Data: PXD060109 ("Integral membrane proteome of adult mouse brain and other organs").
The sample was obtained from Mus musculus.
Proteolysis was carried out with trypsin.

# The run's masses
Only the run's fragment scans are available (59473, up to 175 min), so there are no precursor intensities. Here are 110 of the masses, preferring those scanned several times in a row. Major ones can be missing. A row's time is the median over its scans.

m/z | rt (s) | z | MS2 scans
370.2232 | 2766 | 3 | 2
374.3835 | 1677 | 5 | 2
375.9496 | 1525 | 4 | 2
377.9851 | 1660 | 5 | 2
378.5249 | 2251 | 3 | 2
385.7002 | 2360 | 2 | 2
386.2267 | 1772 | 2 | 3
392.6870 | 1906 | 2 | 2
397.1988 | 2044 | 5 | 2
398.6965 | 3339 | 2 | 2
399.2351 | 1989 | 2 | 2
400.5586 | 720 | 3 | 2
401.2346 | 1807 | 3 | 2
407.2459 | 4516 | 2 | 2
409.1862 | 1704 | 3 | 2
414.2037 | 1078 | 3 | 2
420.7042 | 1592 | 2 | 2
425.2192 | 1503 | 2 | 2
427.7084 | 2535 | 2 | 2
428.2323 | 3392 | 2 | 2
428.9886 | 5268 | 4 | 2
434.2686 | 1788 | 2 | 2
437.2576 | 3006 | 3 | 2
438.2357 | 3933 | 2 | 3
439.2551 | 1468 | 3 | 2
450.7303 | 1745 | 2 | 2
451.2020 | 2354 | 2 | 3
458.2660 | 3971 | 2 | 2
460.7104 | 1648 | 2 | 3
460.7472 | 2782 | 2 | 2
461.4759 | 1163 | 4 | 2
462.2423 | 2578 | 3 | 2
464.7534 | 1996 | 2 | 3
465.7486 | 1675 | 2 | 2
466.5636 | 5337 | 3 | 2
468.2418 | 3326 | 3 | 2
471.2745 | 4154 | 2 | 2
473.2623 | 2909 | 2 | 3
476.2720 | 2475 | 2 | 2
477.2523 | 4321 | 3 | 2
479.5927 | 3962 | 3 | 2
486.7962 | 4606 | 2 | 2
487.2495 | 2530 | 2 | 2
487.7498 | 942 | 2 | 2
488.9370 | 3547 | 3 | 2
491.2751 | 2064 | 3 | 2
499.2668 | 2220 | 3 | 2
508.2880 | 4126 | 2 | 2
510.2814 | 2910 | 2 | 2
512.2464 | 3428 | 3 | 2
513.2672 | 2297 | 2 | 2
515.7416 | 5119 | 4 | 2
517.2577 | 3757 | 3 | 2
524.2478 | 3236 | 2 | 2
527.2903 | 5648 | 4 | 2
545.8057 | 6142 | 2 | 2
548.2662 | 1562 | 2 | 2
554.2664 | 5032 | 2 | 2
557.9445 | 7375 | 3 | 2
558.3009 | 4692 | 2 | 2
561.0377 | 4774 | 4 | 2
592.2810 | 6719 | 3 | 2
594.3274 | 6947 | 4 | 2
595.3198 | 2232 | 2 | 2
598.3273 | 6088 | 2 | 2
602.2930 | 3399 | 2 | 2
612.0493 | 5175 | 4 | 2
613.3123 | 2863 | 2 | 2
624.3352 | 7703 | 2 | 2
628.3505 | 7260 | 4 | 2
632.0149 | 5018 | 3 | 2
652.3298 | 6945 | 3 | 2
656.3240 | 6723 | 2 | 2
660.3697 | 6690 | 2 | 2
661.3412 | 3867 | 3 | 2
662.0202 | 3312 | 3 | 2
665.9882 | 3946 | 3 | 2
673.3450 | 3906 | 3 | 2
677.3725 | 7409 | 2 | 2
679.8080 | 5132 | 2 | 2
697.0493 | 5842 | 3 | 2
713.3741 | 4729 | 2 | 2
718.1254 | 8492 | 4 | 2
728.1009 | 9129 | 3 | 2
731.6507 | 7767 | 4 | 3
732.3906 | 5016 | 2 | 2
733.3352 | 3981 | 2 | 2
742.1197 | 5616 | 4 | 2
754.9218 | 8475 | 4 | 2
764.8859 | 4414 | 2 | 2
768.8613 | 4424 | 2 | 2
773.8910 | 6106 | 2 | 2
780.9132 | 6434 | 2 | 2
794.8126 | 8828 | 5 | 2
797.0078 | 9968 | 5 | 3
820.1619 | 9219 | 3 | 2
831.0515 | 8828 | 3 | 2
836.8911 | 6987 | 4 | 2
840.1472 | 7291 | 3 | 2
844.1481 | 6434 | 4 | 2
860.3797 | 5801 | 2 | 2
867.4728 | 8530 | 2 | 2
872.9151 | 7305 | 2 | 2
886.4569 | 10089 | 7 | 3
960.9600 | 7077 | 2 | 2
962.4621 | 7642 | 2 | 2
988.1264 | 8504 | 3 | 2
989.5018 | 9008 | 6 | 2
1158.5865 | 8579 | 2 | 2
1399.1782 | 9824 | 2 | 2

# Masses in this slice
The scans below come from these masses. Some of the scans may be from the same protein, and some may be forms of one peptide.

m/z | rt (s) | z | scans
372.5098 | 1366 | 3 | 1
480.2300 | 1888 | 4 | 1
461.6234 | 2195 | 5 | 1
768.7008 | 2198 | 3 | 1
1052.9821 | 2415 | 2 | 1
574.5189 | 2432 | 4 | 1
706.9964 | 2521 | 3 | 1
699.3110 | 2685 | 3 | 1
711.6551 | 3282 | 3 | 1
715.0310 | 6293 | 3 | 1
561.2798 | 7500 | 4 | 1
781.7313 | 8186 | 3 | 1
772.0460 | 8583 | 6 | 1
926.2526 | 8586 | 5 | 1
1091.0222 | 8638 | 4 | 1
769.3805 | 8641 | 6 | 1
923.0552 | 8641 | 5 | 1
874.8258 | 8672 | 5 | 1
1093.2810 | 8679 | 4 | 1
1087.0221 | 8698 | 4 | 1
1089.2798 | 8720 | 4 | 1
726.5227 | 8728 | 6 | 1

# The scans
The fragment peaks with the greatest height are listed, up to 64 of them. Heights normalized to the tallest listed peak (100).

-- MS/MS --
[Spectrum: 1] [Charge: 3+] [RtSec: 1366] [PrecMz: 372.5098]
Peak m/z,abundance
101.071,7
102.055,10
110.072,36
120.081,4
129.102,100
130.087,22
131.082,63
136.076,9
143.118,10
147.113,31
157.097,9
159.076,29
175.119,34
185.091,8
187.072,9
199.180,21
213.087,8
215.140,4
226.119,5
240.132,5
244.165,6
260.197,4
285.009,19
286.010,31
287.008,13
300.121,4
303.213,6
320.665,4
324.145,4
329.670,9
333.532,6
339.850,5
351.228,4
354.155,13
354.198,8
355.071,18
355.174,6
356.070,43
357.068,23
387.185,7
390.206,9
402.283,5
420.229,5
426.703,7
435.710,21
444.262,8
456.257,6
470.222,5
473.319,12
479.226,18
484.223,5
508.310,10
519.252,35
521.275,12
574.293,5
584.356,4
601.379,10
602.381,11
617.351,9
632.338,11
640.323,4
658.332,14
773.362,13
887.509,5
Fragment assignments: 147.113: y1+, 260.197: y2+, 420.229: y3+, 521.275: y4+, 658.332: y5+, 329.670: y5++, 773.362: y6+, 387.185: y6++, 435.710: y7++, 479.226: y8++, 159.076: b2+, 129.102: y1-H2O+, 130.087: y1-NH3+, 640.323: y5-H2O+, 320.665: y5-H2O++, 426.703: y7-H2O++, 470.222: y8-H2O++, 131.082: a2+, 300.121: internal-SPD, 110.072: immonium H
Best hit: SASPDHTC(cam)IK (confidence 99%)
From: Acyl-coenzyme A synthetase ACSM1, mitochondrial (Acsm1, Q91VA0)

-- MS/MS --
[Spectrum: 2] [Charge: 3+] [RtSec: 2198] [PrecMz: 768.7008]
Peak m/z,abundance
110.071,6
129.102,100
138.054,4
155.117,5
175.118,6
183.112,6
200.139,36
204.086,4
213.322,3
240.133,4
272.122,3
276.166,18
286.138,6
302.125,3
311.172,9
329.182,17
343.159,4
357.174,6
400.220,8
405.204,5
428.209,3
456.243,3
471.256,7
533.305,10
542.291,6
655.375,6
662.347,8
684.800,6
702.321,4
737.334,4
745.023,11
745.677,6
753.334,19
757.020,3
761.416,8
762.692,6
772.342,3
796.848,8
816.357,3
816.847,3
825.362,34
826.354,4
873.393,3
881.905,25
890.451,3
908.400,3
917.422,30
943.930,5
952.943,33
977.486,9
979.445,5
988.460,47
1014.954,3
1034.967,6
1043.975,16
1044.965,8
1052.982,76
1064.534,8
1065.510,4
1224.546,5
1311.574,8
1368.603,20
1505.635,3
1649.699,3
Fragment assignments: 175.118: y1+, 276.166: y2+, 405.204: y3+, 533.305: y4+, 662.347: y5+, 761.416: y6+, 890.451: y7+, 977.486: y8+, 1064.534: y9+, 1224.546: y10+, 1311.574: y11+, 1368.603: y12+, 684.800: y12++, 753.334: y13++, 796.848: y14++, 1649.699: y15+, 825.362: y15++, 881.905: y16++, 917.422: y17++, 952.943: y18++, 988.460: y19++, 1052.982: y20++, 702.321: y20+++, 745.023: y21+++, 200.139: b2+, 329.182: b3+, 400.220: b4+, 471.256: b5+, 542.291: b6+, 655.375: b7+, 772.342: b16++, 1014.954: b20++, 816.357: y15-H2O++, 816.847: y15-NH3++, 873.393: y16-NH3++, 943.930: y18-H2O++, 979.445: y19-H2O++, 1043.975: y20-H2O++, 183.112: b2-NH3+, 311.172: b3-H2O+, 762.692: precursor-H2O+++, 272.122: internal-EAA, 343.159: internal-EAAA, 110.071: immonium H
Best hit: AKEAAALGSHGSC(cam)SSEVEKETR (confidence 99%)
From: V-type proton ATPase subunit G 1 (Atp6v1g1, Q9CR51)

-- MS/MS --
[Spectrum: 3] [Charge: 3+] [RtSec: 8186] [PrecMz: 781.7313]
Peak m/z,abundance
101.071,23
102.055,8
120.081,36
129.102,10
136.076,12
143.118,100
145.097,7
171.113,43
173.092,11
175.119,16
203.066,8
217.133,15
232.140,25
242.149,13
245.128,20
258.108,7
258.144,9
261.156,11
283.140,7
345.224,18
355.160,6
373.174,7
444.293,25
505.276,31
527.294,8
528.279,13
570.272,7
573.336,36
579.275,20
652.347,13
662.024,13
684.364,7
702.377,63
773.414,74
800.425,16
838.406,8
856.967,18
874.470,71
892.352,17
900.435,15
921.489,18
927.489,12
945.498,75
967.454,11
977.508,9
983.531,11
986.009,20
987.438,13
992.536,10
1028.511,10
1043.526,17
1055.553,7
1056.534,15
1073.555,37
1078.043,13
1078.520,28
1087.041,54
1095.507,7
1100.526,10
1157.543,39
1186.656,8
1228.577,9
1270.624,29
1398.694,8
Fragment assignments: 175.119: y1+, 232.140: y2+, 345.224: y3+, 444.293: y4+, 573.336: y5+, 702.377: y6+, 773.414: y7+, 874.470: y8+, 945.498: y9+, 1073.555: y10+, 800.425: y14++, 856.967: y15++, 921.489: y16++, 986.009: y17++, 1043.526: y18++, 1087.041: y19++, 171.113: b2+, 258.144: b3+, 373.174: b4+, 900.435: b8+, 1157.543: b10+, 579.275: b10++, 1270.624: b11+, 1398.694: b12+, 1056.534: b19++, 684.364: y6-H2O+, 927.489: y9-H2O+, 1055.553: y10-H2O+, 528.279: y10-H2O++, 1078.043: y19-H2O++, 1078.520: y19-NH3++, 355.160: b4-H2O+, 570.272: b10-H2O++, 143.118: a2+, 145.097: internal-AT-CO, 173.092: internal-AT, 203.066: internal-SD, 242.149: internal-LQ, 258.108: internal-QE, 527.294: internal-ELRQ, 101.071: immonium Q, 102.055: immonium E
Best hit: GLSDEELRQELQATAEEVLGR (confidence 99%)
From: Small integral membrane protein 22 (Smim22, J3QP37)
Further peaks fit a co-eluting peptide: TM(ox)M(ox)YYGLPFIQEADFPFNK [z=3] - 261.156: y2+, 505.276: y4+, 652.347: y5+, 838.406: y7+, 892.352: b7+, 967.454: y8+, 1095.507: y9+

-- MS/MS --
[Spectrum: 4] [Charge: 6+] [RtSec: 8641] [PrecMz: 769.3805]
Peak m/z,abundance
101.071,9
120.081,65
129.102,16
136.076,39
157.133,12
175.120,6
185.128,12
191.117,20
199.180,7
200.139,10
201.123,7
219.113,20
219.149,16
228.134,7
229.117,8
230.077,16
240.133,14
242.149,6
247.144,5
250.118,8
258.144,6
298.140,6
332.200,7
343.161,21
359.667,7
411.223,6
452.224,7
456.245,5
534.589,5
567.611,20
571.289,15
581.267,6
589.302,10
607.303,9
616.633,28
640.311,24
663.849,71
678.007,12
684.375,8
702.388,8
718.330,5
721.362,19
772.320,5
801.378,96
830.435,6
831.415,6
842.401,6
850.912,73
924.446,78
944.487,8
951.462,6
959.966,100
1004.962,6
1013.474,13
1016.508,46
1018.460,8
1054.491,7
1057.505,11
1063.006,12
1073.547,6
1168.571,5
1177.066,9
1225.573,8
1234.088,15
Fragment assignments: 175.120: y1+, 452.224: y3+, 581.267: y4+, 718.330: y5+, 359.667: y5++, 831.415: y6+, 1057.505: y8+, 607.303: y9++, 663.849: y10++, 721.362: y11++, 801.378: y12++, 534.589: y12+++, 850.912: y13++, 567.611: y13+++, 924.446: y14++, 616.633: y14+++, 959.966: y15++, 640.311: y15+++, 1016.508: y16++, 678.007: y16+++, 258.144: b2+, 589.302: b5+, 702.388: b6+, 944.487: b8+, 1013.474: b16++, 1063.006: b17++, 1177.066: b19++, 1234.088: b20++, 842.401: y13-NH3++, 240.133: b2-H2O+, 571.289: b5-H2O+, 684.375: b6-H2O+, 1004.962: b16-NH3++, 1054.491: b17-NH3++, 1225.573: b20-NH3++, 157.133: internal-LA-CO, 185.128: internal-LA, 191.117: internal-AF-CO, 200.139: internal-NL-CO, 201.123: internal-TV, 219.113: internal-AF, 219.149: internal-FV-CO, 228.134: internal-NL, 229.117: internal-EV, 230.077: internal-DN, 242.149: internal-LQ, 247.144: internal-FV, 343.161: internal-LDN, 456.245: internal-LDNL, 101.071: immonium Q, 120.081: immonium F, 136.076: immonium Y
Best hit: EKMTVLQNYFEQNRDEVLDNLLAFVC(cam)DIRPEIHENYR (confidence 99%)
From: V-type proton ATPase subunit G 1 (Atp6v1g1, Q9CR51)

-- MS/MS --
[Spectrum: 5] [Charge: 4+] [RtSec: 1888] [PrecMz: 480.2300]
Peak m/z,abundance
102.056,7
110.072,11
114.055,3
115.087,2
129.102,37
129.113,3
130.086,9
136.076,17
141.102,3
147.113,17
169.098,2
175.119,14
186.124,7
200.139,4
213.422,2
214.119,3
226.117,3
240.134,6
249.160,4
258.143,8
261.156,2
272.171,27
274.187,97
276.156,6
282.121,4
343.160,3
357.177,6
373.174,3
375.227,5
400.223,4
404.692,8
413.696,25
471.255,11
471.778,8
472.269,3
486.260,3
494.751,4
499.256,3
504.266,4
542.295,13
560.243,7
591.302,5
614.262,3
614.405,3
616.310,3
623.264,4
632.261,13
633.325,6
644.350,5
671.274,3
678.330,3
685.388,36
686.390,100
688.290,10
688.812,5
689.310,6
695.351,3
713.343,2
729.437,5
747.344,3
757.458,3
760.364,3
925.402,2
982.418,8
Against scan 2, this peptide measures about 386.19 Da lighter. Shared peaks include scan 2's b2+, b4+, b5+ and b6+. Shifted by that mass: that scan's y4+ to 147.113 (y1+ here), y5+ to 276.156 (y2+ here), y6+ to 375.227 (y3+ here), y7+ to 504.266 (y4+ here), y8+ to 591.302 (y5+ here).
Fragment assignments: 147.113: y1+, 276.156: y2+, 375.227: y3+, 504.266: y4+, 591.302: y5+, 678.330: y6+, 925.402: y8+, 982.418: y9+, 560.243: y10++, 632.261: y12++, 688.812: y13++, 200.139: b2+, 400.223: b4+, 471.255: b5+, 542.295: b6+, 129.102: y1-H2O+, 130.086: y1-NH3+, 258.143: y2-H2O+, 486.260: y4-H2O+, 623.264: y12-H2O++, 214.119: internal-AAA, 282.121: internal-GSH, 343.160: internal-EAAA, 102.056: immonium E, 110.072: immonium H, 689.310: y13++ iso1
Best hit: AKEAAALGSHGSC(cam)SSEVEK (confidence 99%)
From: V-type proton ATPase subunit G 1 (Atp6v1g1, Q9CR51)

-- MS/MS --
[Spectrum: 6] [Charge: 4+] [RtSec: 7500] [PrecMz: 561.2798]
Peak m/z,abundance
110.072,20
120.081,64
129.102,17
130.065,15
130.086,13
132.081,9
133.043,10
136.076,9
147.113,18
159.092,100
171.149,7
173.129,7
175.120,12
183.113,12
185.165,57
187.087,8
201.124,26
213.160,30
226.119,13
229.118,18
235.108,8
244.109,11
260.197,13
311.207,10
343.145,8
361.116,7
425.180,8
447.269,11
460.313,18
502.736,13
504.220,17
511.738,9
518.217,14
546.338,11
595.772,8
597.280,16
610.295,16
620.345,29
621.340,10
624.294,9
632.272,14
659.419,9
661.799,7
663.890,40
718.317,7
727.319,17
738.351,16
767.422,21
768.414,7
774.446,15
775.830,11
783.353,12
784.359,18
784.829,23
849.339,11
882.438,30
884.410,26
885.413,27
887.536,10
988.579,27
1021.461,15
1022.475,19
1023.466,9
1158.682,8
Fragment assignments: 147.113: y1+, 260.197: y2+, 460.313: y4+, 620.345: y5+, 882.438: y7+, 213.160: b2+, 624.294: b11++, 738.351: b13++, 129.102: y1-H2O+, 130.086: y1-NH3+, 185.165: a2+, 173.129: internal-SL-CO, 183.113: internal-SL-H2O, 201.124: internal-SL, 229.118: internal-LD, 244.109: internal-GW, 110.072: immonium H, 120.081: immonium F, 133.043: immonium C(cam), 159.092: immonium W
Best hit: LVVSDHSHEGWLDFC(cam)SLIK (confidence 99%)
From: Acyl-coenzyme A synthetase ACSM1, mitochondrial (Acsm1, Q91VA0)

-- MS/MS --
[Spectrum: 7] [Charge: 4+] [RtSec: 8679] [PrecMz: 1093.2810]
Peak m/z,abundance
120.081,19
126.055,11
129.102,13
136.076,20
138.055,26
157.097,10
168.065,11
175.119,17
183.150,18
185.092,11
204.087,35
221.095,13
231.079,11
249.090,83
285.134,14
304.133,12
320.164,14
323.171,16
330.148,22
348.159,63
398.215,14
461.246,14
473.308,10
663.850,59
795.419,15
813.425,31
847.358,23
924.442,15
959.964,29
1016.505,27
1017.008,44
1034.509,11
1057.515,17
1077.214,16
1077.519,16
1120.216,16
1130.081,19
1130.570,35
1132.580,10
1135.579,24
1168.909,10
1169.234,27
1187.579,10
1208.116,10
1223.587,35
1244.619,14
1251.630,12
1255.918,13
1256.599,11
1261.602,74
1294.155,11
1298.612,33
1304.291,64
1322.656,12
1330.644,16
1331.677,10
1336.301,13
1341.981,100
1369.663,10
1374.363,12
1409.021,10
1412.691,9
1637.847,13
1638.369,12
Compared with scan 4, this peptide measures about 241.14 Da lighter. The peaks in common include scan 4's y1+, y8+, y10++, y14++, y15++ and y16++. Moved by the same mass: scan 4's b5+ to 348.159 (b3+ here), b6+ to 461.246 (b4+ here).
Fragment assignments: 175.119: y1+, 1057.515: y8+, 663.850: y10++, 924.442: y14++, 959.964: y15++, 1016.505: y16++, 1130.081: y18++, 1187.579: y19++, 1168.909: y28+++, 249.090: b2+, 348.159: b3+, 461.246: b4+, 185.092: b2-CH4SO+, 231.079: b2-H2O+, 330.148: b3-H2O+, 221.095: a2+, 320.164: a3+, 120.081: immonium F, 136.076: immonium Y, 1017.008: y16++ iso1, 1169.234: y28+++ iso1
Best hit: M(ox)TVLQNYFEQNRDEVLDNLLAFVC(cam)DIRPEIHENYR (confidence 90%)
From: V-type proton ATPase subunit G 1 (Atp6v1g1, Q9CR51)

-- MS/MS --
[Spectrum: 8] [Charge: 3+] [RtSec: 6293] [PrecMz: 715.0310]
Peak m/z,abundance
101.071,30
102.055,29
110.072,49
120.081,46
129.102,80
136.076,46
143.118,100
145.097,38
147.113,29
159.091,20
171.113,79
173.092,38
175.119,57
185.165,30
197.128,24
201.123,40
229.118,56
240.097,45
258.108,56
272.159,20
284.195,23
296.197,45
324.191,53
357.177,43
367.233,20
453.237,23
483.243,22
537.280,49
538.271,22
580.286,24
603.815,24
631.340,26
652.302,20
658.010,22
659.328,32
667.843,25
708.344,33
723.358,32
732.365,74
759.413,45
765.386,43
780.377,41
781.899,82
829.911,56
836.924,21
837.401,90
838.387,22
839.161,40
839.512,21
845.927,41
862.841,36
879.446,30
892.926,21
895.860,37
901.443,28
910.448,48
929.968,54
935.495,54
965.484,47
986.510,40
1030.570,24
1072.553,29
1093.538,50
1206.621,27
Fragment assignments: 175.119: y1+, 580.286: y4+, 708.344: y5+, 965.484: y7+, 483.243: y7++, 1093.538: y8+, 1206.621: y9+, 603.815: y9++, 667.843: y10++, 732.365: y11++, 781.899: y12++, 845.927: y13++, 910.448: y14++, 324.191: b3+, 453.237: b4+, 538.271: y8-H2O++, 659.328: y10-NH3++, 723.358: y11-H2O++, 836.924: y13-H2O++, 901.443: y14-H2O++, 197.128: a2+, 296.197: a3+, 357.177: internal-VEQ, 101.071: immonium Q, 102.055: immonium E, 136.076: immonium Y
Best hit: (pyro)-QLVEQVEQIQKEQNYQR (confidence 99%)
From: Transmembrane emp24 domain-containing protein 9 (Tmed9, Q99KF1)
Further peaks fit a co-eluting peptide: AVLTVVKDEDHGILDQFSR [z=3] - 171.113: b2+, 284.195: b3+, 537.280: y4+, 652.302: y5+, 765.386: y6+, 935.495: y8+, 1072.553: y9+

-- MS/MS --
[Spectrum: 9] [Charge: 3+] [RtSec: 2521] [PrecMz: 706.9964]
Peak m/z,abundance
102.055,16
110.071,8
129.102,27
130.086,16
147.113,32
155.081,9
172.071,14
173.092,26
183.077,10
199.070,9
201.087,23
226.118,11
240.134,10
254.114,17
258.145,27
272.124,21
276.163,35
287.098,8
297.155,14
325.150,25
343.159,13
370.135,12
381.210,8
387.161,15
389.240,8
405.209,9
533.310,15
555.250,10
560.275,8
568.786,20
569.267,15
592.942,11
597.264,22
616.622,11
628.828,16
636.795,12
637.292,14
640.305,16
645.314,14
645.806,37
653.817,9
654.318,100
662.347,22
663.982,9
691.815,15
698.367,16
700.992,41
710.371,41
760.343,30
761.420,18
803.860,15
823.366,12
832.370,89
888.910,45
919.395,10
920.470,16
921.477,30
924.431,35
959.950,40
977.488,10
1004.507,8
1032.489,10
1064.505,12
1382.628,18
Relative to scan 2, this peptide measures about 185.11 Da lighter. The peaks in common include scan 2's y2+, y3+, y4+, y5+, y6+ and y8+.
Fragment assignments: 276.163: y2+, 405.209: y3+, 533.310: y4+, 662.347: y5+, 761.420: y6+, 381.210: y6++, 977.488: y8+, 1382.628: y12+, 691.815: y12++, 760.343: y13++, 803.860: y14++, 832.370: y15++, 888.910: y16++, 924.431: y17++, 616.622: y17+++, 959.950: y18++, 640.305: y18+++, 663.982: y19+++, 201.087: b2+, 272.124: b3+, 343.159: b4+, 645.314: y5-NH3+, 823.366: y15-H2O++, 183.077: b2-H2O+, 254.114: b3-H2O+, 325.150: b4-H2O+, 102.055: a1+, 173.092: a2+, 700.992: precursor-H2O+++, 240.134: internal-EK-H2O, 258.145: internal-EK, 110.071: immonium H
Best hit: EAAALGSHGSC(pam)SSEVEKETR (confidence 70%)
From: V-type proton ATPase subunit G 1 (Atp6v1g1, Q9CR51), if the peptide is right

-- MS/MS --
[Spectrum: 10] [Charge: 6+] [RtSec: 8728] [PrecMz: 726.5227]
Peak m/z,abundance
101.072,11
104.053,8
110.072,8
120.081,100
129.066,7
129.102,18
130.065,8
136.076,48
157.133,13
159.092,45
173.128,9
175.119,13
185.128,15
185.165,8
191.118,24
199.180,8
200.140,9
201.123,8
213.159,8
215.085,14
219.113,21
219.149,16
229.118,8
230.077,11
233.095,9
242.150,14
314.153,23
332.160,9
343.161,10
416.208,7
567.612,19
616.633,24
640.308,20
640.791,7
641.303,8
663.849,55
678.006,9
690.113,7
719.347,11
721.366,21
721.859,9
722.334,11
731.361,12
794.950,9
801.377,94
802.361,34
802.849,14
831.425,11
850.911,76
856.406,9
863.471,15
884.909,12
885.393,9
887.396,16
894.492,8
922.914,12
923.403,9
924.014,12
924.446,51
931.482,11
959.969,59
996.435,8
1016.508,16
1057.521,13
Against scan 7, this peptide measures about 16.00 Da lighter. The peaks in common include scan 7's y1+, y10++, y14++, y15++ and y16++. Moved by the same mass: that scan's b2+ to 233.095, b3+ to 332.160.
Fragment assignments: 175.119: y1+, 416.208: y6++, 663.849: y10++, 721.366: y11++, 801.377: y12++, 850.911: y13++, 567.612: y13+++, 924.446: y14++, 616.633: y14+++, 959.969: y15++, 640.308: y15+++, 1016.508: y16++, 678.006: y16+++, 233.095: b2+, 332.160: b3+, 884.909: b14++, 215.085: b2-H2O+, 314.153: b3-H2O+, 157.133: internal-LA-CO, 173.128: internal-TV-CO, 185.128: internal-LA, 185.165: internal-VL-CO, 191.118: internal-AF-CO, 201.123: internal-TV, 213.159: internal-VL, 219.113: internal-AF, 229.118: internal-EV, 230.077: internal-DN, 242.150: internal-LQ, 343.161: internal-LDN, 101.072: immonium Q, 104.053: immonium M, 110.072: immonium H, 120.081: immonium F, 136.076: immonium Y
Best hit: MTVLQNYFEQNRDEVLDNLLAFVC(cam)DIRPEIHENYR (confidence 90%)
From: V-type proton ATPase subunit G 1 (Atp6v1g1, Q9CR51)

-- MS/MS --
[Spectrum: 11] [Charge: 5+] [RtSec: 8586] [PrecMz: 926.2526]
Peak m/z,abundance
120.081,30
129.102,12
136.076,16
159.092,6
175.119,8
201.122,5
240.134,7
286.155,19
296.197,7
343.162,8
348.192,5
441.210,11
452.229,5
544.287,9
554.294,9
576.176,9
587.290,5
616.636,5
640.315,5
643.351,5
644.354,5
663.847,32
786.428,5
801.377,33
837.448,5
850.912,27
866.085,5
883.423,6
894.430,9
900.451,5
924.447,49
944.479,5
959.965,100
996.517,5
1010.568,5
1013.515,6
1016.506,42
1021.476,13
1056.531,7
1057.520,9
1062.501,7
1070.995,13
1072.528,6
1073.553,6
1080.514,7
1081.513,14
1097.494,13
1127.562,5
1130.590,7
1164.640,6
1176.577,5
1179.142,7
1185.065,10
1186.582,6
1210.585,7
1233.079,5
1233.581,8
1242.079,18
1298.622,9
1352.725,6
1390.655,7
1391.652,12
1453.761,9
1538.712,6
Against scan 4, this peptide measures about 15.99 Da heavier. Shared peaks include scan 4's y10++, y12++, y13++, y14++, y14+++, y15++, y15+++ and y16++. Moved by the same mass, divided by the ion's charge: that scan's b16++ to 1021.476, b17++ to 1070.995, b19++ to 1185.065, b20++ to 1242.079.
Fragment assignments: 175.119: y1+, 452.229: y3+, 1057.520: y8+, 663.847: y10++, 801.377: y12++, 850.912: y13++, 924.447: y14++, 616.636: y14+++, 959.965: y15++, 640.315: y15+++, 1016.506: y16++, 1021.476: b16++, 1070.995: b17++, 1127.562: b18++, 1185.065: b19++, 1242.079: b20++, 1298.622: b21++, 866.085: b21+++, 240.134: b2-H2O+, 587.290: b5-H2O+, 1062.501: b17-NH3++, 1233.079: b20-H2O++, 1233.581: b20-NH3++, 201.122: internal-TV, 343.162: internal-LDN, 120.081: immonium F, 136.076: immonium Y
Best hit: EKM(ox)TVLQNYFEQNRDEVLDNLLAFVC(cam)DIRPEIHENYR (confidence 90%)
From: V-type proton ATPase subunit G 1 (Atp6v1g1, Q9CR51)

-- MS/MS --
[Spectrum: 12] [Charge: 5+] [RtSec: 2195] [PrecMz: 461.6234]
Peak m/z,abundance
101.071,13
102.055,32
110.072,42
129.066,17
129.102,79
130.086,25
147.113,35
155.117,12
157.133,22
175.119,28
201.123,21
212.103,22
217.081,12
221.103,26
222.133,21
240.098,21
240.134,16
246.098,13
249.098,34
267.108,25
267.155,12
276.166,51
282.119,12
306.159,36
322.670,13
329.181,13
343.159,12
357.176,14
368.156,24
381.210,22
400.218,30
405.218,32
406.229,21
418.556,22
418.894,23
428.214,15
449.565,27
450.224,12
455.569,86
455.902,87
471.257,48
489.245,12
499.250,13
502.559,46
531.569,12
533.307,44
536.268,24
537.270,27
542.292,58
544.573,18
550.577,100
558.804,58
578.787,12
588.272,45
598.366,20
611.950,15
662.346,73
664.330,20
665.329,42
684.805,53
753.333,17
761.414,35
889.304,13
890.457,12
The same neutral mass as scan 2, at another charge and at about the same time. Shared peaks include that scan's y1+, y2+, y4+, y5+, y6+, y7+, y12++ and y13++.
Fragment assignments: 175.119: y1+, 276.166: y2+, 533.307: y4+, 267.155: y4++, 662.346: y5+, 761.414: y6+, 381.210: y6++, 890.457: y7+, 489.245: y8++, 684.805: y12++, 753.333: y13++, 502.559: y13+++, 531.569: y14+++, 550.577: y15+++, 588.272: y16+++, 611.950: y17+++, 329.181: b3+, 400.218: b4+, 471.257: b5+, 542.292: b6+, 322.670: y5-H2O++, 217.081: internal-SE, 282.119: internal-GSH, 343.159: internal-EAAA, 102.055: immonium E, 110.072: immonium H
Best hit: AKEAAALGSHGSC(cam)SSEVEKETR (confidence 99%)
From: V-type proton ATPase subunit G 1 (Atp6v1g1, Q9CR51)

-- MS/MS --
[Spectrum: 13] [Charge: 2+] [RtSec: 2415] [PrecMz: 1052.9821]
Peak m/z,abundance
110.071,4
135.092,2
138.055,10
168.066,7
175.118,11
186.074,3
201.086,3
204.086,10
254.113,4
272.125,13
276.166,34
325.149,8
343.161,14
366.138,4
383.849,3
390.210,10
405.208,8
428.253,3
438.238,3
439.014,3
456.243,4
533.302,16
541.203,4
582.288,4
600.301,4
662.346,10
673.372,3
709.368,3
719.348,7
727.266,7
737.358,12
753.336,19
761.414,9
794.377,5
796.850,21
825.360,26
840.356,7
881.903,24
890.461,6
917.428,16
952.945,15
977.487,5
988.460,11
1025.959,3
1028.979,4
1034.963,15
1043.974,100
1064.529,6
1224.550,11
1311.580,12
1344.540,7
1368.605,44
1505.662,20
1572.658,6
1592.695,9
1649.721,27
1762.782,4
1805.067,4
Relative to scan 2, this peptide measures about 199.13 Da lighter. The peaks in common include that scan's y13++, y14++, y15+, y15++, y16++, y17++, y18++ and y19++. Shifted by that mass: that scan's b4+ to 201.086 (b2+ here), b5+ to 272.125 (b3+ here), b6+ to 343.161 (b4+ here), b7+ to 456.243 (b5+ here).
Fragment assignments: 175.118: y1+, 276.166: y2+, 405.208: y3+, 533.302: y4+, 662.346: y5+, 761.414: y6+, 890.461: y7+, 977.487: y8+, 1064.529: y9+, 1224.550: y10+, 1311.580: y11+, 1368.605: y12+, 1505.662: y13+, 753.336: y13++, 1592.695: y14+, 796.850: y14++, 1649.721: y15+, 825.360: y15++, 881.903: y16++, 917.428: y17++, 952.945: y18++, 988.460: y19++, 201.086: b2+, 272.125: b3+, 343.161: b4+, 456.243: b5+, 600.301: b7+, 737.358: b8+, 794.377: b9+, 1344.540: b14+, 1572.658: b16+, 254.113: b3-H2O+, 325.149: b4-H2O+, 438.238: b5-H2O+, 582.288: b7-H2O+, 719.348: b8-H2O+, 428.253: a5+, 1043.974: precursor-H2O++, 110.071: immonium H
Best hit: EAAALGSHGSC(cam)SSEVEKETR (confidence 99%)
From: V-type proton ATPase subunit G 1 (Atp6v1g1, Q9CR51)

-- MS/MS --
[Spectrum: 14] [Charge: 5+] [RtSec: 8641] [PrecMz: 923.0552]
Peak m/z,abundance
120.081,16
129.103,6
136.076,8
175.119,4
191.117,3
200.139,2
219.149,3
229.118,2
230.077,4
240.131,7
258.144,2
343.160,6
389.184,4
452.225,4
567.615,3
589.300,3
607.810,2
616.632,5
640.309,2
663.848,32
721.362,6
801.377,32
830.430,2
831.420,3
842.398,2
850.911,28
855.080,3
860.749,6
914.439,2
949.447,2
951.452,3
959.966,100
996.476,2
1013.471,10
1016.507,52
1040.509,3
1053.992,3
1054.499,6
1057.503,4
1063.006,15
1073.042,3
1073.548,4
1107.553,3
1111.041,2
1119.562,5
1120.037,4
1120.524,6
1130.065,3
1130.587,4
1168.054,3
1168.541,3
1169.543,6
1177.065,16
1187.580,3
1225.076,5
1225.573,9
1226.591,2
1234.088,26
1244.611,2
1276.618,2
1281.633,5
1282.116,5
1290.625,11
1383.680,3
The same neutral mass as scan 4, in a different charge state and at about the same time. The peaks in common include that scan's y11++, y12++, y13++, y13+++, y14+++, y15++, y15+++ and y16++.
Fragment assignments: 175.119: y1+, 452.225: y3+, 831.420: y6+, 1057.503: y8+, 663.848: y10++, 721.362: y11++, 801.377: y12++, 850.911: y13++, 567.615: y13+++, 616.632: y14+++, 959.966: y15++, 640.309: y15+++, 1016.507: y16++, 1073.042: y17++, 1130.065: y18++, 1187.580: y19++, 258.144: b2+, 389.184: b3+, 589.300: b5+, 830.430: b7+, 1107.553: b9+, 1383.680: b11+, 1013.471: b16++, 1063.006: b17++, 1119.562: b18++, 1177.065: b19++, 1234.088: b20++, 1290.625: b21++, 860.749: b21+++, 842.398: y13-NH3++, 951.452: y15-NH3++, 240.131: b2-H2O+, 1053.992: b17-H2O++, 1054.499: b17-NH3++, 1111.041: b18-NH3++, 1168.054: b19-H2O++, 1168.541: b19-NH3++, 1225.076: b20-H2O++, 1225.573: b20-NH3++, 1281.633: b21-H2O++, 1282.116: b21-NH3++, 229.118: internal-EV, 230.077: internal-DN, 343.160: internal-LDN, 120.081: immonium F, 136.076: immonium Y, 1073.548: y17++ iso1
Best hit: EKMTVLQNYFEQNRDEVLDNLLAFVC(cam)DIRPEIHENYR (confidence 99%)
From: V-type proton ATPase subunit G 1 (Atp6v1g1, Q9CR51)

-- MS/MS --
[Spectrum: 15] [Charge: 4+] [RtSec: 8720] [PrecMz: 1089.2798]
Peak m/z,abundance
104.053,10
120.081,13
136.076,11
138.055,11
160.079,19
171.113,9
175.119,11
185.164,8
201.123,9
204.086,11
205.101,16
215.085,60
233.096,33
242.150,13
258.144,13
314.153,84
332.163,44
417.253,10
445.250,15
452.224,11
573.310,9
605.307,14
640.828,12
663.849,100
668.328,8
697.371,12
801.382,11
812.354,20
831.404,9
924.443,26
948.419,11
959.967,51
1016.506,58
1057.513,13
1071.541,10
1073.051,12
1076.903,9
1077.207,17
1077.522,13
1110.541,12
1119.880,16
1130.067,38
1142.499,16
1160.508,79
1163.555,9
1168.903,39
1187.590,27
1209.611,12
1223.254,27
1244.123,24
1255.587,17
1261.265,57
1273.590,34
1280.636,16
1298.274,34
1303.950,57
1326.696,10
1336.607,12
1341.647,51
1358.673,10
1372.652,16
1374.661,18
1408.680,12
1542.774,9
Same neutral mass as scan 10, at another charge and at about the same time. Shared peaks include scan 10's b2+, b3+, y1+, y10++, y12++, y14++, y15++ and y16++.
Fragment assignments: 175.119: y1+, 452.224: y3+, 831.404: y6+, 1057.513: y8+, 1326.696: y10+, 663.849: y10++, 801.382: y12++, 924.443: y14++, 959.967: y15++, 1016.506: y16++, 1073.051: y17++, 1130.067: y18++, 1187.590: y19++, 1244.123: y20++, 1119.880: y27+++, 1168.903: y28+++, 1223.254: y29+++, 1261.265: y30+++, 1303.950: y31+++, 1341.647: y32+++, 1374.661: y33+++, 233.096: b2+, 332.163: b3+, 445.250: b4+, 573.310: b5+, 215.085: b2-H2O+, 314.153: b3-H2O+, 1209.611: b20-H2O++, 205.101: a2+, 417.253: a4+, 201.123: internal-TV, 242.150: internal-LQ, 104.053: immonium M, 120.081: immonium F, 136.076: immonium Y
Best hit: MTVLQNYFEQNRDEVLDNLLAFVC(cam)DIRPEIHENYR (confidence 99%)
From: V-type proton ATPase subunit G 1 (Atp6v1g1, Q9CR51)

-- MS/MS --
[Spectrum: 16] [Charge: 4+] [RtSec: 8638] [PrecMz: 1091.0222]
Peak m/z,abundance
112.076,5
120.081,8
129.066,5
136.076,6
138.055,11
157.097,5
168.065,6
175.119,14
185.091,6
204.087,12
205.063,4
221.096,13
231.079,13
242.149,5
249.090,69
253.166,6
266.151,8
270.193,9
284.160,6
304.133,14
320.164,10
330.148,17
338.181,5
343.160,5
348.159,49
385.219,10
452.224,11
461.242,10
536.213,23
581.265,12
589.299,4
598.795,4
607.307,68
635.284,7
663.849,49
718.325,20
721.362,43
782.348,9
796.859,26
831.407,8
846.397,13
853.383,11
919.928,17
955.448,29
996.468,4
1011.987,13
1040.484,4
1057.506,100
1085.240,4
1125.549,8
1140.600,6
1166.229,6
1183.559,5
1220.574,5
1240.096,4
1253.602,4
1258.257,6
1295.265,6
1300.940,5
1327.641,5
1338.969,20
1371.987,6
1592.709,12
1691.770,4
Compared with scan 7, the neutral mass is about 9.04 Da lighter. The peaks in common include that scan's b2+, b3+, b4+, y1+, y8+ and y10++. Moved by the same mass, divided by the ion's charge: scan 7's y14++ to 919.928, y15++ to 955.448, y16++ to 1011.987, y18++ to 1125.549.
Fragment assignments: 175.119: y1+, 338.181: y2+, 452.224: y3+, 581.265: y4+, 718.325: y5+, 831.407: y6+, 1057.506: y8+, 607.307: y9++, 663.849: y10++, 721.362: y11++, 1592.709: y12+, 796.859: y12++, 1691.770: y13+, 846.397: y13++, 919.928: y14++, 955.448: y15++, 1011.987: y16++, 1125.549: y18++, 1258.257: y30+++, 1300.940: y31+++, 249.090: b2+, 348.159: b3+, 461.242: b4+, 589.299: b5+, 1040.484: y8-NH3+, 598.795: y9-NH3++, 185.091: b2-CH4SO+, 231.079: b2-H2O+, 284.160: b3-CH4SO+, 330.148: b3-H2O+, 1253.602: b21-NH3++, 221.096: a2+, 320.164: a3+, 242.149: internal-LQ, 270.193: internal-IR, 343.160: internal-LDN, 385.219: internal-DIR, 536.213: internal-C(triox)DIR, 120.081: immonium F, 136.076: immonium Y
Best hit: M(ox)TVLQNYFEQNRDEVLDNLLAFVC(triox)DIRPEIHENYR (confidence 90%)
From: V-type proton ATPase subunit G 1 (Atp6v1g1, Q9CR51)

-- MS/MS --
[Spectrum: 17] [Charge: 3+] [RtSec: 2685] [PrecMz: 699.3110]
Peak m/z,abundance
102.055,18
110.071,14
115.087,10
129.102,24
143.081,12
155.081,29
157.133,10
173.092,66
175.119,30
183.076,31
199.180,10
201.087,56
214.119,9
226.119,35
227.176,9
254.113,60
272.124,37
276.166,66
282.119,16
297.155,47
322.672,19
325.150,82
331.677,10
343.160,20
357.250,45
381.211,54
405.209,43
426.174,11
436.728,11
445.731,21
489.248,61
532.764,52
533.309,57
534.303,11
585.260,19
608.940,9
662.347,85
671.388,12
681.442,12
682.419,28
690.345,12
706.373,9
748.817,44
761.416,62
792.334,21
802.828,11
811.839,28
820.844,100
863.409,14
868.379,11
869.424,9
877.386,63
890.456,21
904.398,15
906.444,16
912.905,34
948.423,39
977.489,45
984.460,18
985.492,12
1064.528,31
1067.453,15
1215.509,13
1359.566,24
Relative to scan 13, the neutral mass is about 9.04 Da lighter. Shared peaks include that scan's y2+, y3+, y4+, y5+, y6+, y7+, y8+ and y9+. Shifted by that mass, divided by the ion's charge: scan 13's y10+ to 1215.509, y12+ to 1359.566, y13++ to 748.817, y14++ to 792.334, y15++ to 820.844.
Fragment assignments: 175.119: y1+, 276.166: y2+, 405.209: y3+, 533.309: y4+, 662.347: y5+, 331.677: y5++, 761.416: y6+, 381.211: y6++, 890.456: y7+, 445.731: y7++, 977.489: y8+, 489.248: y8++, 1064.528: y9+, 532.764: y9++, 1215.509: y10+, 1359.566: y12+, 748.817: y13++, 792.334: y14++, 820.844: y15++, 877.386: y16++, 912.905: y17++, 608.940: y17+++, 948.423: y18++, 201.087: b2+, 272.124: b3+, 343.160: b4+, 322.672: y5-H2O++, 436.728: y7-H2O++, 811.839: y15-H2O++, 868.379: y16-H2O++, 904.398: y17-NH3++, 183.076: b2-H2O+, 254.113: b3-H2O+, 325.150: b4-H2O+, 102.055: a1+, 173.092: a2+, 115.087: internal-AA-CO, 143.081: internal-AA, 214.119: internal-AAA, 282.119: internal-GSH, 110.071: immonium H
Best hit: EAAALGSHGSC(triox)SSEVEKETR (confidence 90%)
From: V-type proton ATPase subunit G 1 (Atp6v1g1, Q9CR51)

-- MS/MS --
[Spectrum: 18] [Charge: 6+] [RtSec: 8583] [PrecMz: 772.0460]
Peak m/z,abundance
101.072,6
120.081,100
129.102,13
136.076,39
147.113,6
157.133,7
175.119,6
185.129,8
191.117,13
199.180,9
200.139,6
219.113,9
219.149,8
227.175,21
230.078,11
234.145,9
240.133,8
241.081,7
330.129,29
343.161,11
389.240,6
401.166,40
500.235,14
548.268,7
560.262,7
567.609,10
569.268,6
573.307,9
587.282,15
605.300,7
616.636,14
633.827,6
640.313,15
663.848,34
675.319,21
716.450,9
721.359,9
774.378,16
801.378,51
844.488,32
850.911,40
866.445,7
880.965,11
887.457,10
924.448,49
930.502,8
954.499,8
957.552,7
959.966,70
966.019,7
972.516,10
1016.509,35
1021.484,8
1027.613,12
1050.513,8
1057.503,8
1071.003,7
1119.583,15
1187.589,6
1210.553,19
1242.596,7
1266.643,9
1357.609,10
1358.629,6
The same neutral mass as scan 11, at another charge and at about the same time. Recurring here: scan 11's y10++, y12++, y13++, y14++, y14+++, y15++, y15+++ and y16++.
Fragment assignments: 175.119: y1+, 1057.503: y8+, 663.848: y10++, 721.359: y11++, 801.378: y12++, 850.911: y13++, 567.609: y13+++, 924.448: y14++, 616.636: y14+++, 959.966: y15++, 640.313: y15+++, 1016.509: y16++, 1187.589: y19++, 605.300: b5+, 1071.003: b17++, 240.133: b2-H2O+, 587.282: b5-H2O+, 157.133: internal-LA-CO, 185.129: internal-LA, 191.117: internal-AF-CO, 199.180: internal-LL-CO, 219.113: internal-AF, 227.175: internal-LL, 230.078: internal-DN, 343.161: internal-LDN, 101.072: immonium Q, 120.081: immonium F, 136.076: immonium Y
Best hit: EKM(ox)TVLQNYFEQNRDEVLDNLLAFVC(cam)DIRPEIHENYR (confidence 90%)
From: V-type proton ATPase subunit G 1 (Atp6v1g1, Q9CR51)

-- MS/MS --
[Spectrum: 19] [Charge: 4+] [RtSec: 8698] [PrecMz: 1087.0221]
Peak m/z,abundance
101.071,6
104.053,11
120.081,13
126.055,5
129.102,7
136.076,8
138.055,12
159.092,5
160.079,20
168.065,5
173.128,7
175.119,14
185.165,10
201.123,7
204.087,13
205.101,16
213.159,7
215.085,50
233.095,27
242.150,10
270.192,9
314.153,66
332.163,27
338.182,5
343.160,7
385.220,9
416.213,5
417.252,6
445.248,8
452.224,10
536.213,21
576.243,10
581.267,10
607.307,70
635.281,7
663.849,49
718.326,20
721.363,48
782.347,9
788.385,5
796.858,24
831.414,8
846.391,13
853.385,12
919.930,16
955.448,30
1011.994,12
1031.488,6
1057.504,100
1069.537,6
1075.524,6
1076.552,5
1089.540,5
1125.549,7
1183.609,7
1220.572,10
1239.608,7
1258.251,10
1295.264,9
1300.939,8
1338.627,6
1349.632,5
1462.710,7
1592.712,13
Against scan 15, the neutral mass is about 9.03 Da lighter. The peaks in common include scan 15's b2+, b3+, b4+, y1+, y3+, y6+, y8+ and y10++. Shifted by that mass, divided by the ion's charge: scan 15's y12++ to 796.858, y14++ to 919.930, y15++ to 955.448, y16++ to 1011.994, y18++ to 1125.549.
Fragment assignments: 175.119: y1+, 338.182: y2+, 452.224: y3+, 581.267: y4+, 718.326: y5+, 831.414: y6+, 416.213: y6++, 1057.504: y8+, 607.307: y9++, 663.849: y10++, 721.363: y11++, 1592.712: y12+, 796.858: y12++, 846.391: y13++, 919.930: y14++, 955.448: y15++, 1011.994: y16++, 1125.549: y18++, 1239.608: y20++, 1258.251: y30+++, 1300.939: y31+++, 233.095: b2+, 332.163: b3+, 445.248: b4+, 215.085: b2-H2O+, 314.153: b3-H2O+, 205.101: a2+, 417.252: a4+, 173.128: internal-TV-CO, 185.165: internal-VL-CO, 201.123: internal-TV, 213.159: internal-VL, 242.150: internal-LQ, 270.192: internal-IR, 343.160: internal-LDN, 385.220: internal-DIR, 536.213: internal-C(triox)DIR, 101.071: immonium Q, 104.053: immonium M, 120.081: immonium F, 136.076: immonium Y
Best hit: MTVLQNYFEQNRDEVLDNLLAFVC(triox)DIRPEIHENYR (confidence 90%)
From: V-type proton ATPase subunit G 1 (Atp6v1g1, Q9CR51)

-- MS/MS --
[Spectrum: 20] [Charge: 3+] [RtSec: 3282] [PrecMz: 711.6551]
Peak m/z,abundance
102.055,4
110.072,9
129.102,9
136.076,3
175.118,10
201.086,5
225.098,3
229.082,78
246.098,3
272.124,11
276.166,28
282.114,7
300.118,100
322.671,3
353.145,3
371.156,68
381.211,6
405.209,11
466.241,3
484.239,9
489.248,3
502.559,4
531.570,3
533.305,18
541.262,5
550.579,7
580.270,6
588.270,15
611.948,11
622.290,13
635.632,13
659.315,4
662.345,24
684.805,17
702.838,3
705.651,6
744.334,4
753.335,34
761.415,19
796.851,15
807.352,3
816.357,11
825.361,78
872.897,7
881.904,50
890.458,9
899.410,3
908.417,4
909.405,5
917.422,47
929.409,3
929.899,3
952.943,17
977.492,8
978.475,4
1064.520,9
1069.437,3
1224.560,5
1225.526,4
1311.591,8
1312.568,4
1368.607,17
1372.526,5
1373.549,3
Relative to scan 13, the neutral mass is about 27.99 Da heavier. Shared peaks include scan 13's y11+, y12+, y13++, y14++, y15++, y16++, y17++ and y18++. Shifted by that mass: scan 13's b2+ to 229.082, b3+ to 300.118, b4+ to 371.156, b5+ to 484.239.
Fragment assignments: 175.118: y1+, 276.166: y2+, 405.209: y3+, 533.305: y4+, 662.345: y5+, 761.415: y6+, 381.211: y6++, 890.458: y7+, 977.492: y8+, 489.248: y8++, 1064.520: y9+, 1224.560: y10+, 1311.591: y11+, 1368.607: y12+, 684.805: y12++, 753.335: y13++, 796.851: y14++, 825.361: y15++, 881.904: y16++, 917.422: y17++, 611.948: y17+++, 952.943: y18++, 635.632: y18+++, 229.082: b2+, 300.118: b3+, 371.156: b4+, 484.239: b5+, 541.262: b6+, 909.405: b10+, 1069.437: b11+, 322.671: y5-H2O++, 744.334: y13-H2O++, 816.357: y15-H2O++, 872.897: y16-H2O++, 908.417: y17-H2O++, 353.145: b4-H2O+, 201.086: a2+, 272.124: a3+, 705.651: precursor-H2O+++, 225.098: internal-SH, 102.055: immonium E, 110.072: immonium H
Best hit: (fo)-EAAALGSHGSC(cam)SSEVEKETR (confidence 90%)
From: V-type proton ATPase subunit G 1 (Atp6v1g1, Q9CR51)

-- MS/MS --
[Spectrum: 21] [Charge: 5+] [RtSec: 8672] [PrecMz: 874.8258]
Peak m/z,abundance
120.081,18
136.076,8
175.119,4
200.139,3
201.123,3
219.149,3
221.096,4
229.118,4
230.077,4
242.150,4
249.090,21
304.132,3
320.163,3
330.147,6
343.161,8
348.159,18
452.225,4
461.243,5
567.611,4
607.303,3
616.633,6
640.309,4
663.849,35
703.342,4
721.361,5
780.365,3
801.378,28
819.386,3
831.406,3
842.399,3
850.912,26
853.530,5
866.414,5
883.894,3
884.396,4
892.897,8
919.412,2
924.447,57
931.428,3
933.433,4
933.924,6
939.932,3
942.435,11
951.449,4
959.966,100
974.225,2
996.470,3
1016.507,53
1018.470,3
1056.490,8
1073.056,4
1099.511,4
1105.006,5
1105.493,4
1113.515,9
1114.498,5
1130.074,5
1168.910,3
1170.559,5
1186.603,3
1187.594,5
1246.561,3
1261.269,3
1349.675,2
Same neutral mass as scan 7, at another charge and at about the same time. Recurring here: that scan's y1+, y10++, y14++, y15++, y16++, y18++, y19++ and y28+++.
Fragment assignments: 175.119: y1+, 452.225: y3+, 831.406: y6+, 607.303: y9++, 663.849: y10++, 721.361: y11++, 801.378: y12++, 850.912: y13++, 567.611: y13+++, 924.447: y14++, 616.633: y14+++, 959.966: y15++, 640.309: y15+++, 1016.507: y16++, 1073.056: y17++, 1130.074: y18++, 1187.594: y19++, 1168.910: y28+++, 1261.269: y30+++, 249.090: b2+, 348.159: b3+, 461.243: b4+, 703.342: b6+, 866.414: b7+, 892.897: b14++, 942.435: b15++, 1056.490: b17++, 1113.515: b18++, 842.399: y13-NH3++, 951.449: y15-NH3++, 1349.675: y22-NH3++, 330.147: b3-H2O+, 883.894: b14-H2O++, 884.396: b14-NH3++, 933.433: b15-H2O++, 933.924: b15-NH3++, 1105.006: b18-NH3++, 221.096: a2+, 320.163: a3+, 201.123: internal-TV, 229.118: internal-EV, 230.077: internal-DN, 242.150: internal-LQ, 343.161: internal-LDN, 120.081: immonium F, 136.076: immonium Y
Best hit: M(ox)TVLQNYFEQNRDEVLDNLLAFVC(cam)DIRPEIHENYR (confidence 99%)
From: V-type proton ATPase subunit G 1 (Atp6v1g1, Q9CR51)

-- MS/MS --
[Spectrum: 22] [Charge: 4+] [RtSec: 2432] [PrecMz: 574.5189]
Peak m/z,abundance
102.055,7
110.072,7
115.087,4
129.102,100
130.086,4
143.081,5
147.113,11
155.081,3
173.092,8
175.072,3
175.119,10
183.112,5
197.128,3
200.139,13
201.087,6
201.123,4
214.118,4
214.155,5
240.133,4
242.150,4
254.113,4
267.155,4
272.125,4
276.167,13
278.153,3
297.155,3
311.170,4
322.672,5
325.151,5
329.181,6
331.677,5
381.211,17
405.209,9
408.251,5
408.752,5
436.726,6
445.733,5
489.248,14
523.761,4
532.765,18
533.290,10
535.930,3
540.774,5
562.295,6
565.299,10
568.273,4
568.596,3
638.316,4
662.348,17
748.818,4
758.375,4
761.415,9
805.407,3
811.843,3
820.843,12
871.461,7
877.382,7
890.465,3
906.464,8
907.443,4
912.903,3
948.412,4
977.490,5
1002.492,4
Compared with scan 2, this peptide measures about 9.03 Da lighter. The peaks in common include that scan's b3+, y1+, y2+, y3+, y5+, y6+, y7+ and y8+. Shifted by that mass, divided by the ion's charge: that scan's y13++ to 748.818, y15++ to 820.843, y16++ to 877.382, y17++ to 912.903.
Fragment assignments: 175.119: y1+, 276.167: y2+, 405.209: y3+, 267.155: y4++, 662.348: y5+, 331.677: y5++, 761.415: y6+, 381.211: y6++, 890.465: y7+, 445.733: y7++, 977.490: y8+, 489.248: y8++, 532.765: y9++, 748.818: y13++, 820.843: y15++, 877.382: y16++, 912.903: y17++, 200.139: b2+, 329.181: b3+, 540.774: b12++, 322.672: y5-H2O++, 436.726: y7-H2O++, 523.761: y9-H2O++, 811.843: y15-H2O++, 183.112: b2-NH3+, 311.170: b3-H2O+, 115.087: internal-AA-CO, 143.081: internal-AA, 173.092: internal-EA-CO, 175.072: internal-SS, 201.087: internal-EA, 214.118: internal-AAA, 242.150: internal-ALG, 254.113: internal-EAA-H2O, 272.125: internal-EAA, 102.055: immonium E, 110.072: immonium H
Best hit: AKEAAALGSHGSC(triox)SSEVEKETR (confidence 90%)
From: V-type proton ATPase subunit G 1 (Atp6v1g1, Q9CR51)

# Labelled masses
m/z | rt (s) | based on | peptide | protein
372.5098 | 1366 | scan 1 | SASPDHTC(cam)IK | Acsm1
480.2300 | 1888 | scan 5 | AKEAAALGSHGSC(cam)SSEVEK | Atp6v1g1
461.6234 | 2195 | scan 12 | AKEAAALGSHGSC(cam)SSEVEKETR | Atp6v1g1
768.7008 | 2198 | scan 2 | AKEAAALGSHGSC(cam)SSEVEKETR | Atp6v1g1
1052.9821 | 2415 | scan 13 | EAAALGSHGSC(cam)SSEVEKETR | Atp6v1g1
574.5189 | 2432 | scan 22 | AKEAAALGSHGSC(triox)SSEVEKETR | Atp6v1g1
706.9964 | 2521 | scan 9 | EAAALGSHGSC(pam)SSEVEKETR (uncertain) | Atp6v1g1, if the peptide is right
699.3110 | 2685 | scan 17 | EAAALGSHGSC(triox)SSEVEKETR | Atp6v1g1
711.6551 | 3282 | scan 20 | (fo)-EAAALGSHGSC(cam)SSEVEKETR | Atp6v1g1
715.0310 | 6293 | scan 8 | (pyro)-QLVEQVEQIQKEQNYQR | Tmed9
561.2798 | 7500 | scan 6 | LVVSDHSHEGWLDFC(cam)SLIK | Acsm1
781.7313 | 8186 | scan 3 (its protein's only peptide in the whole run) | GLSDEELRQELQATAEEVLGR | Smim22 (rests on one peptide)
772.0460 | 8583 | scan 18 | EKM(ox)TVLQNYFEQNRDEVLDNLLAFVC(cam)DIRPEIHENYR | Atp6v1g1
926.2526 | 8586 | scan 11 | EKM(ox)TVLQNYFEQNRDEVLDNLLAFVC(cam)DIRPEIHENYR | Atp6v1g1
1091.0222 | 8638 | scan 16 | M(ox)TVLQNYFEQNRDEVLDNLLAFVC(triox)DIRPEIHENYR | Atp6v1g1
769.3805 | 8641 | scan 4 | EKMTVLQNYFEQNRDEVLDNLLAFVC(cam)DIRPEIHENYR | Atp6v1g1
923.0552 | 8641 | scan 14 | EKMTVLQNYFEQNRDEVLDNLLAFVC(cam)DIRPEIHENYR | Atp6v1g1
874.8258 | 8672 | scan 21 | M(ox)TVLQNYFEQNRDEVLDNLLAFVC(cam)DIRPEIHENYR | Atp6v1g1
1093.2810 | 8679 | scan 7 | M(ox)TVLQNYFEQNRDEVLDNLLAFVC(cam)DIRPEIHENYR | Atp6v1g1
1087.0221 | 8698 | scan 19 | MTVLQNYFEQNRDEVLDNLLAFVC(triox)DIRPEIHENYR | Atp6v1g1
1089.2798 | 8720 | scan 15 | MTVLQNYFEQNRDEVLDNLLAFVC(cam)DIRPEIHENYR | Atp6v1g1
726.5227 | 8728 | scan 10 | MTVLQNYFEQNRDEVLDNLLAFVC(cam)DIRPEIHENYR | Atp6v1g1

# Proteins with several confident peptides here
- Scans 1 and 6: 2 peptides of Acyl-coenzyme A synthetase ACSM1, mitochondrial (Acsm1, Q91VA0). These scans cover residues 182-210 of its 573 residues.
- Scans 2, 4, 5, 7, 10, 11, 12, 13, 14, 15, 16, 17, 18, 19, 20, 21 and 22: 5 peptides of V-type proton ATPase subunit G 1 (Atp6v1g1, Q9CR51). These scans cover residues 57-115 of its 118 residues. Scan 9 may belong here too.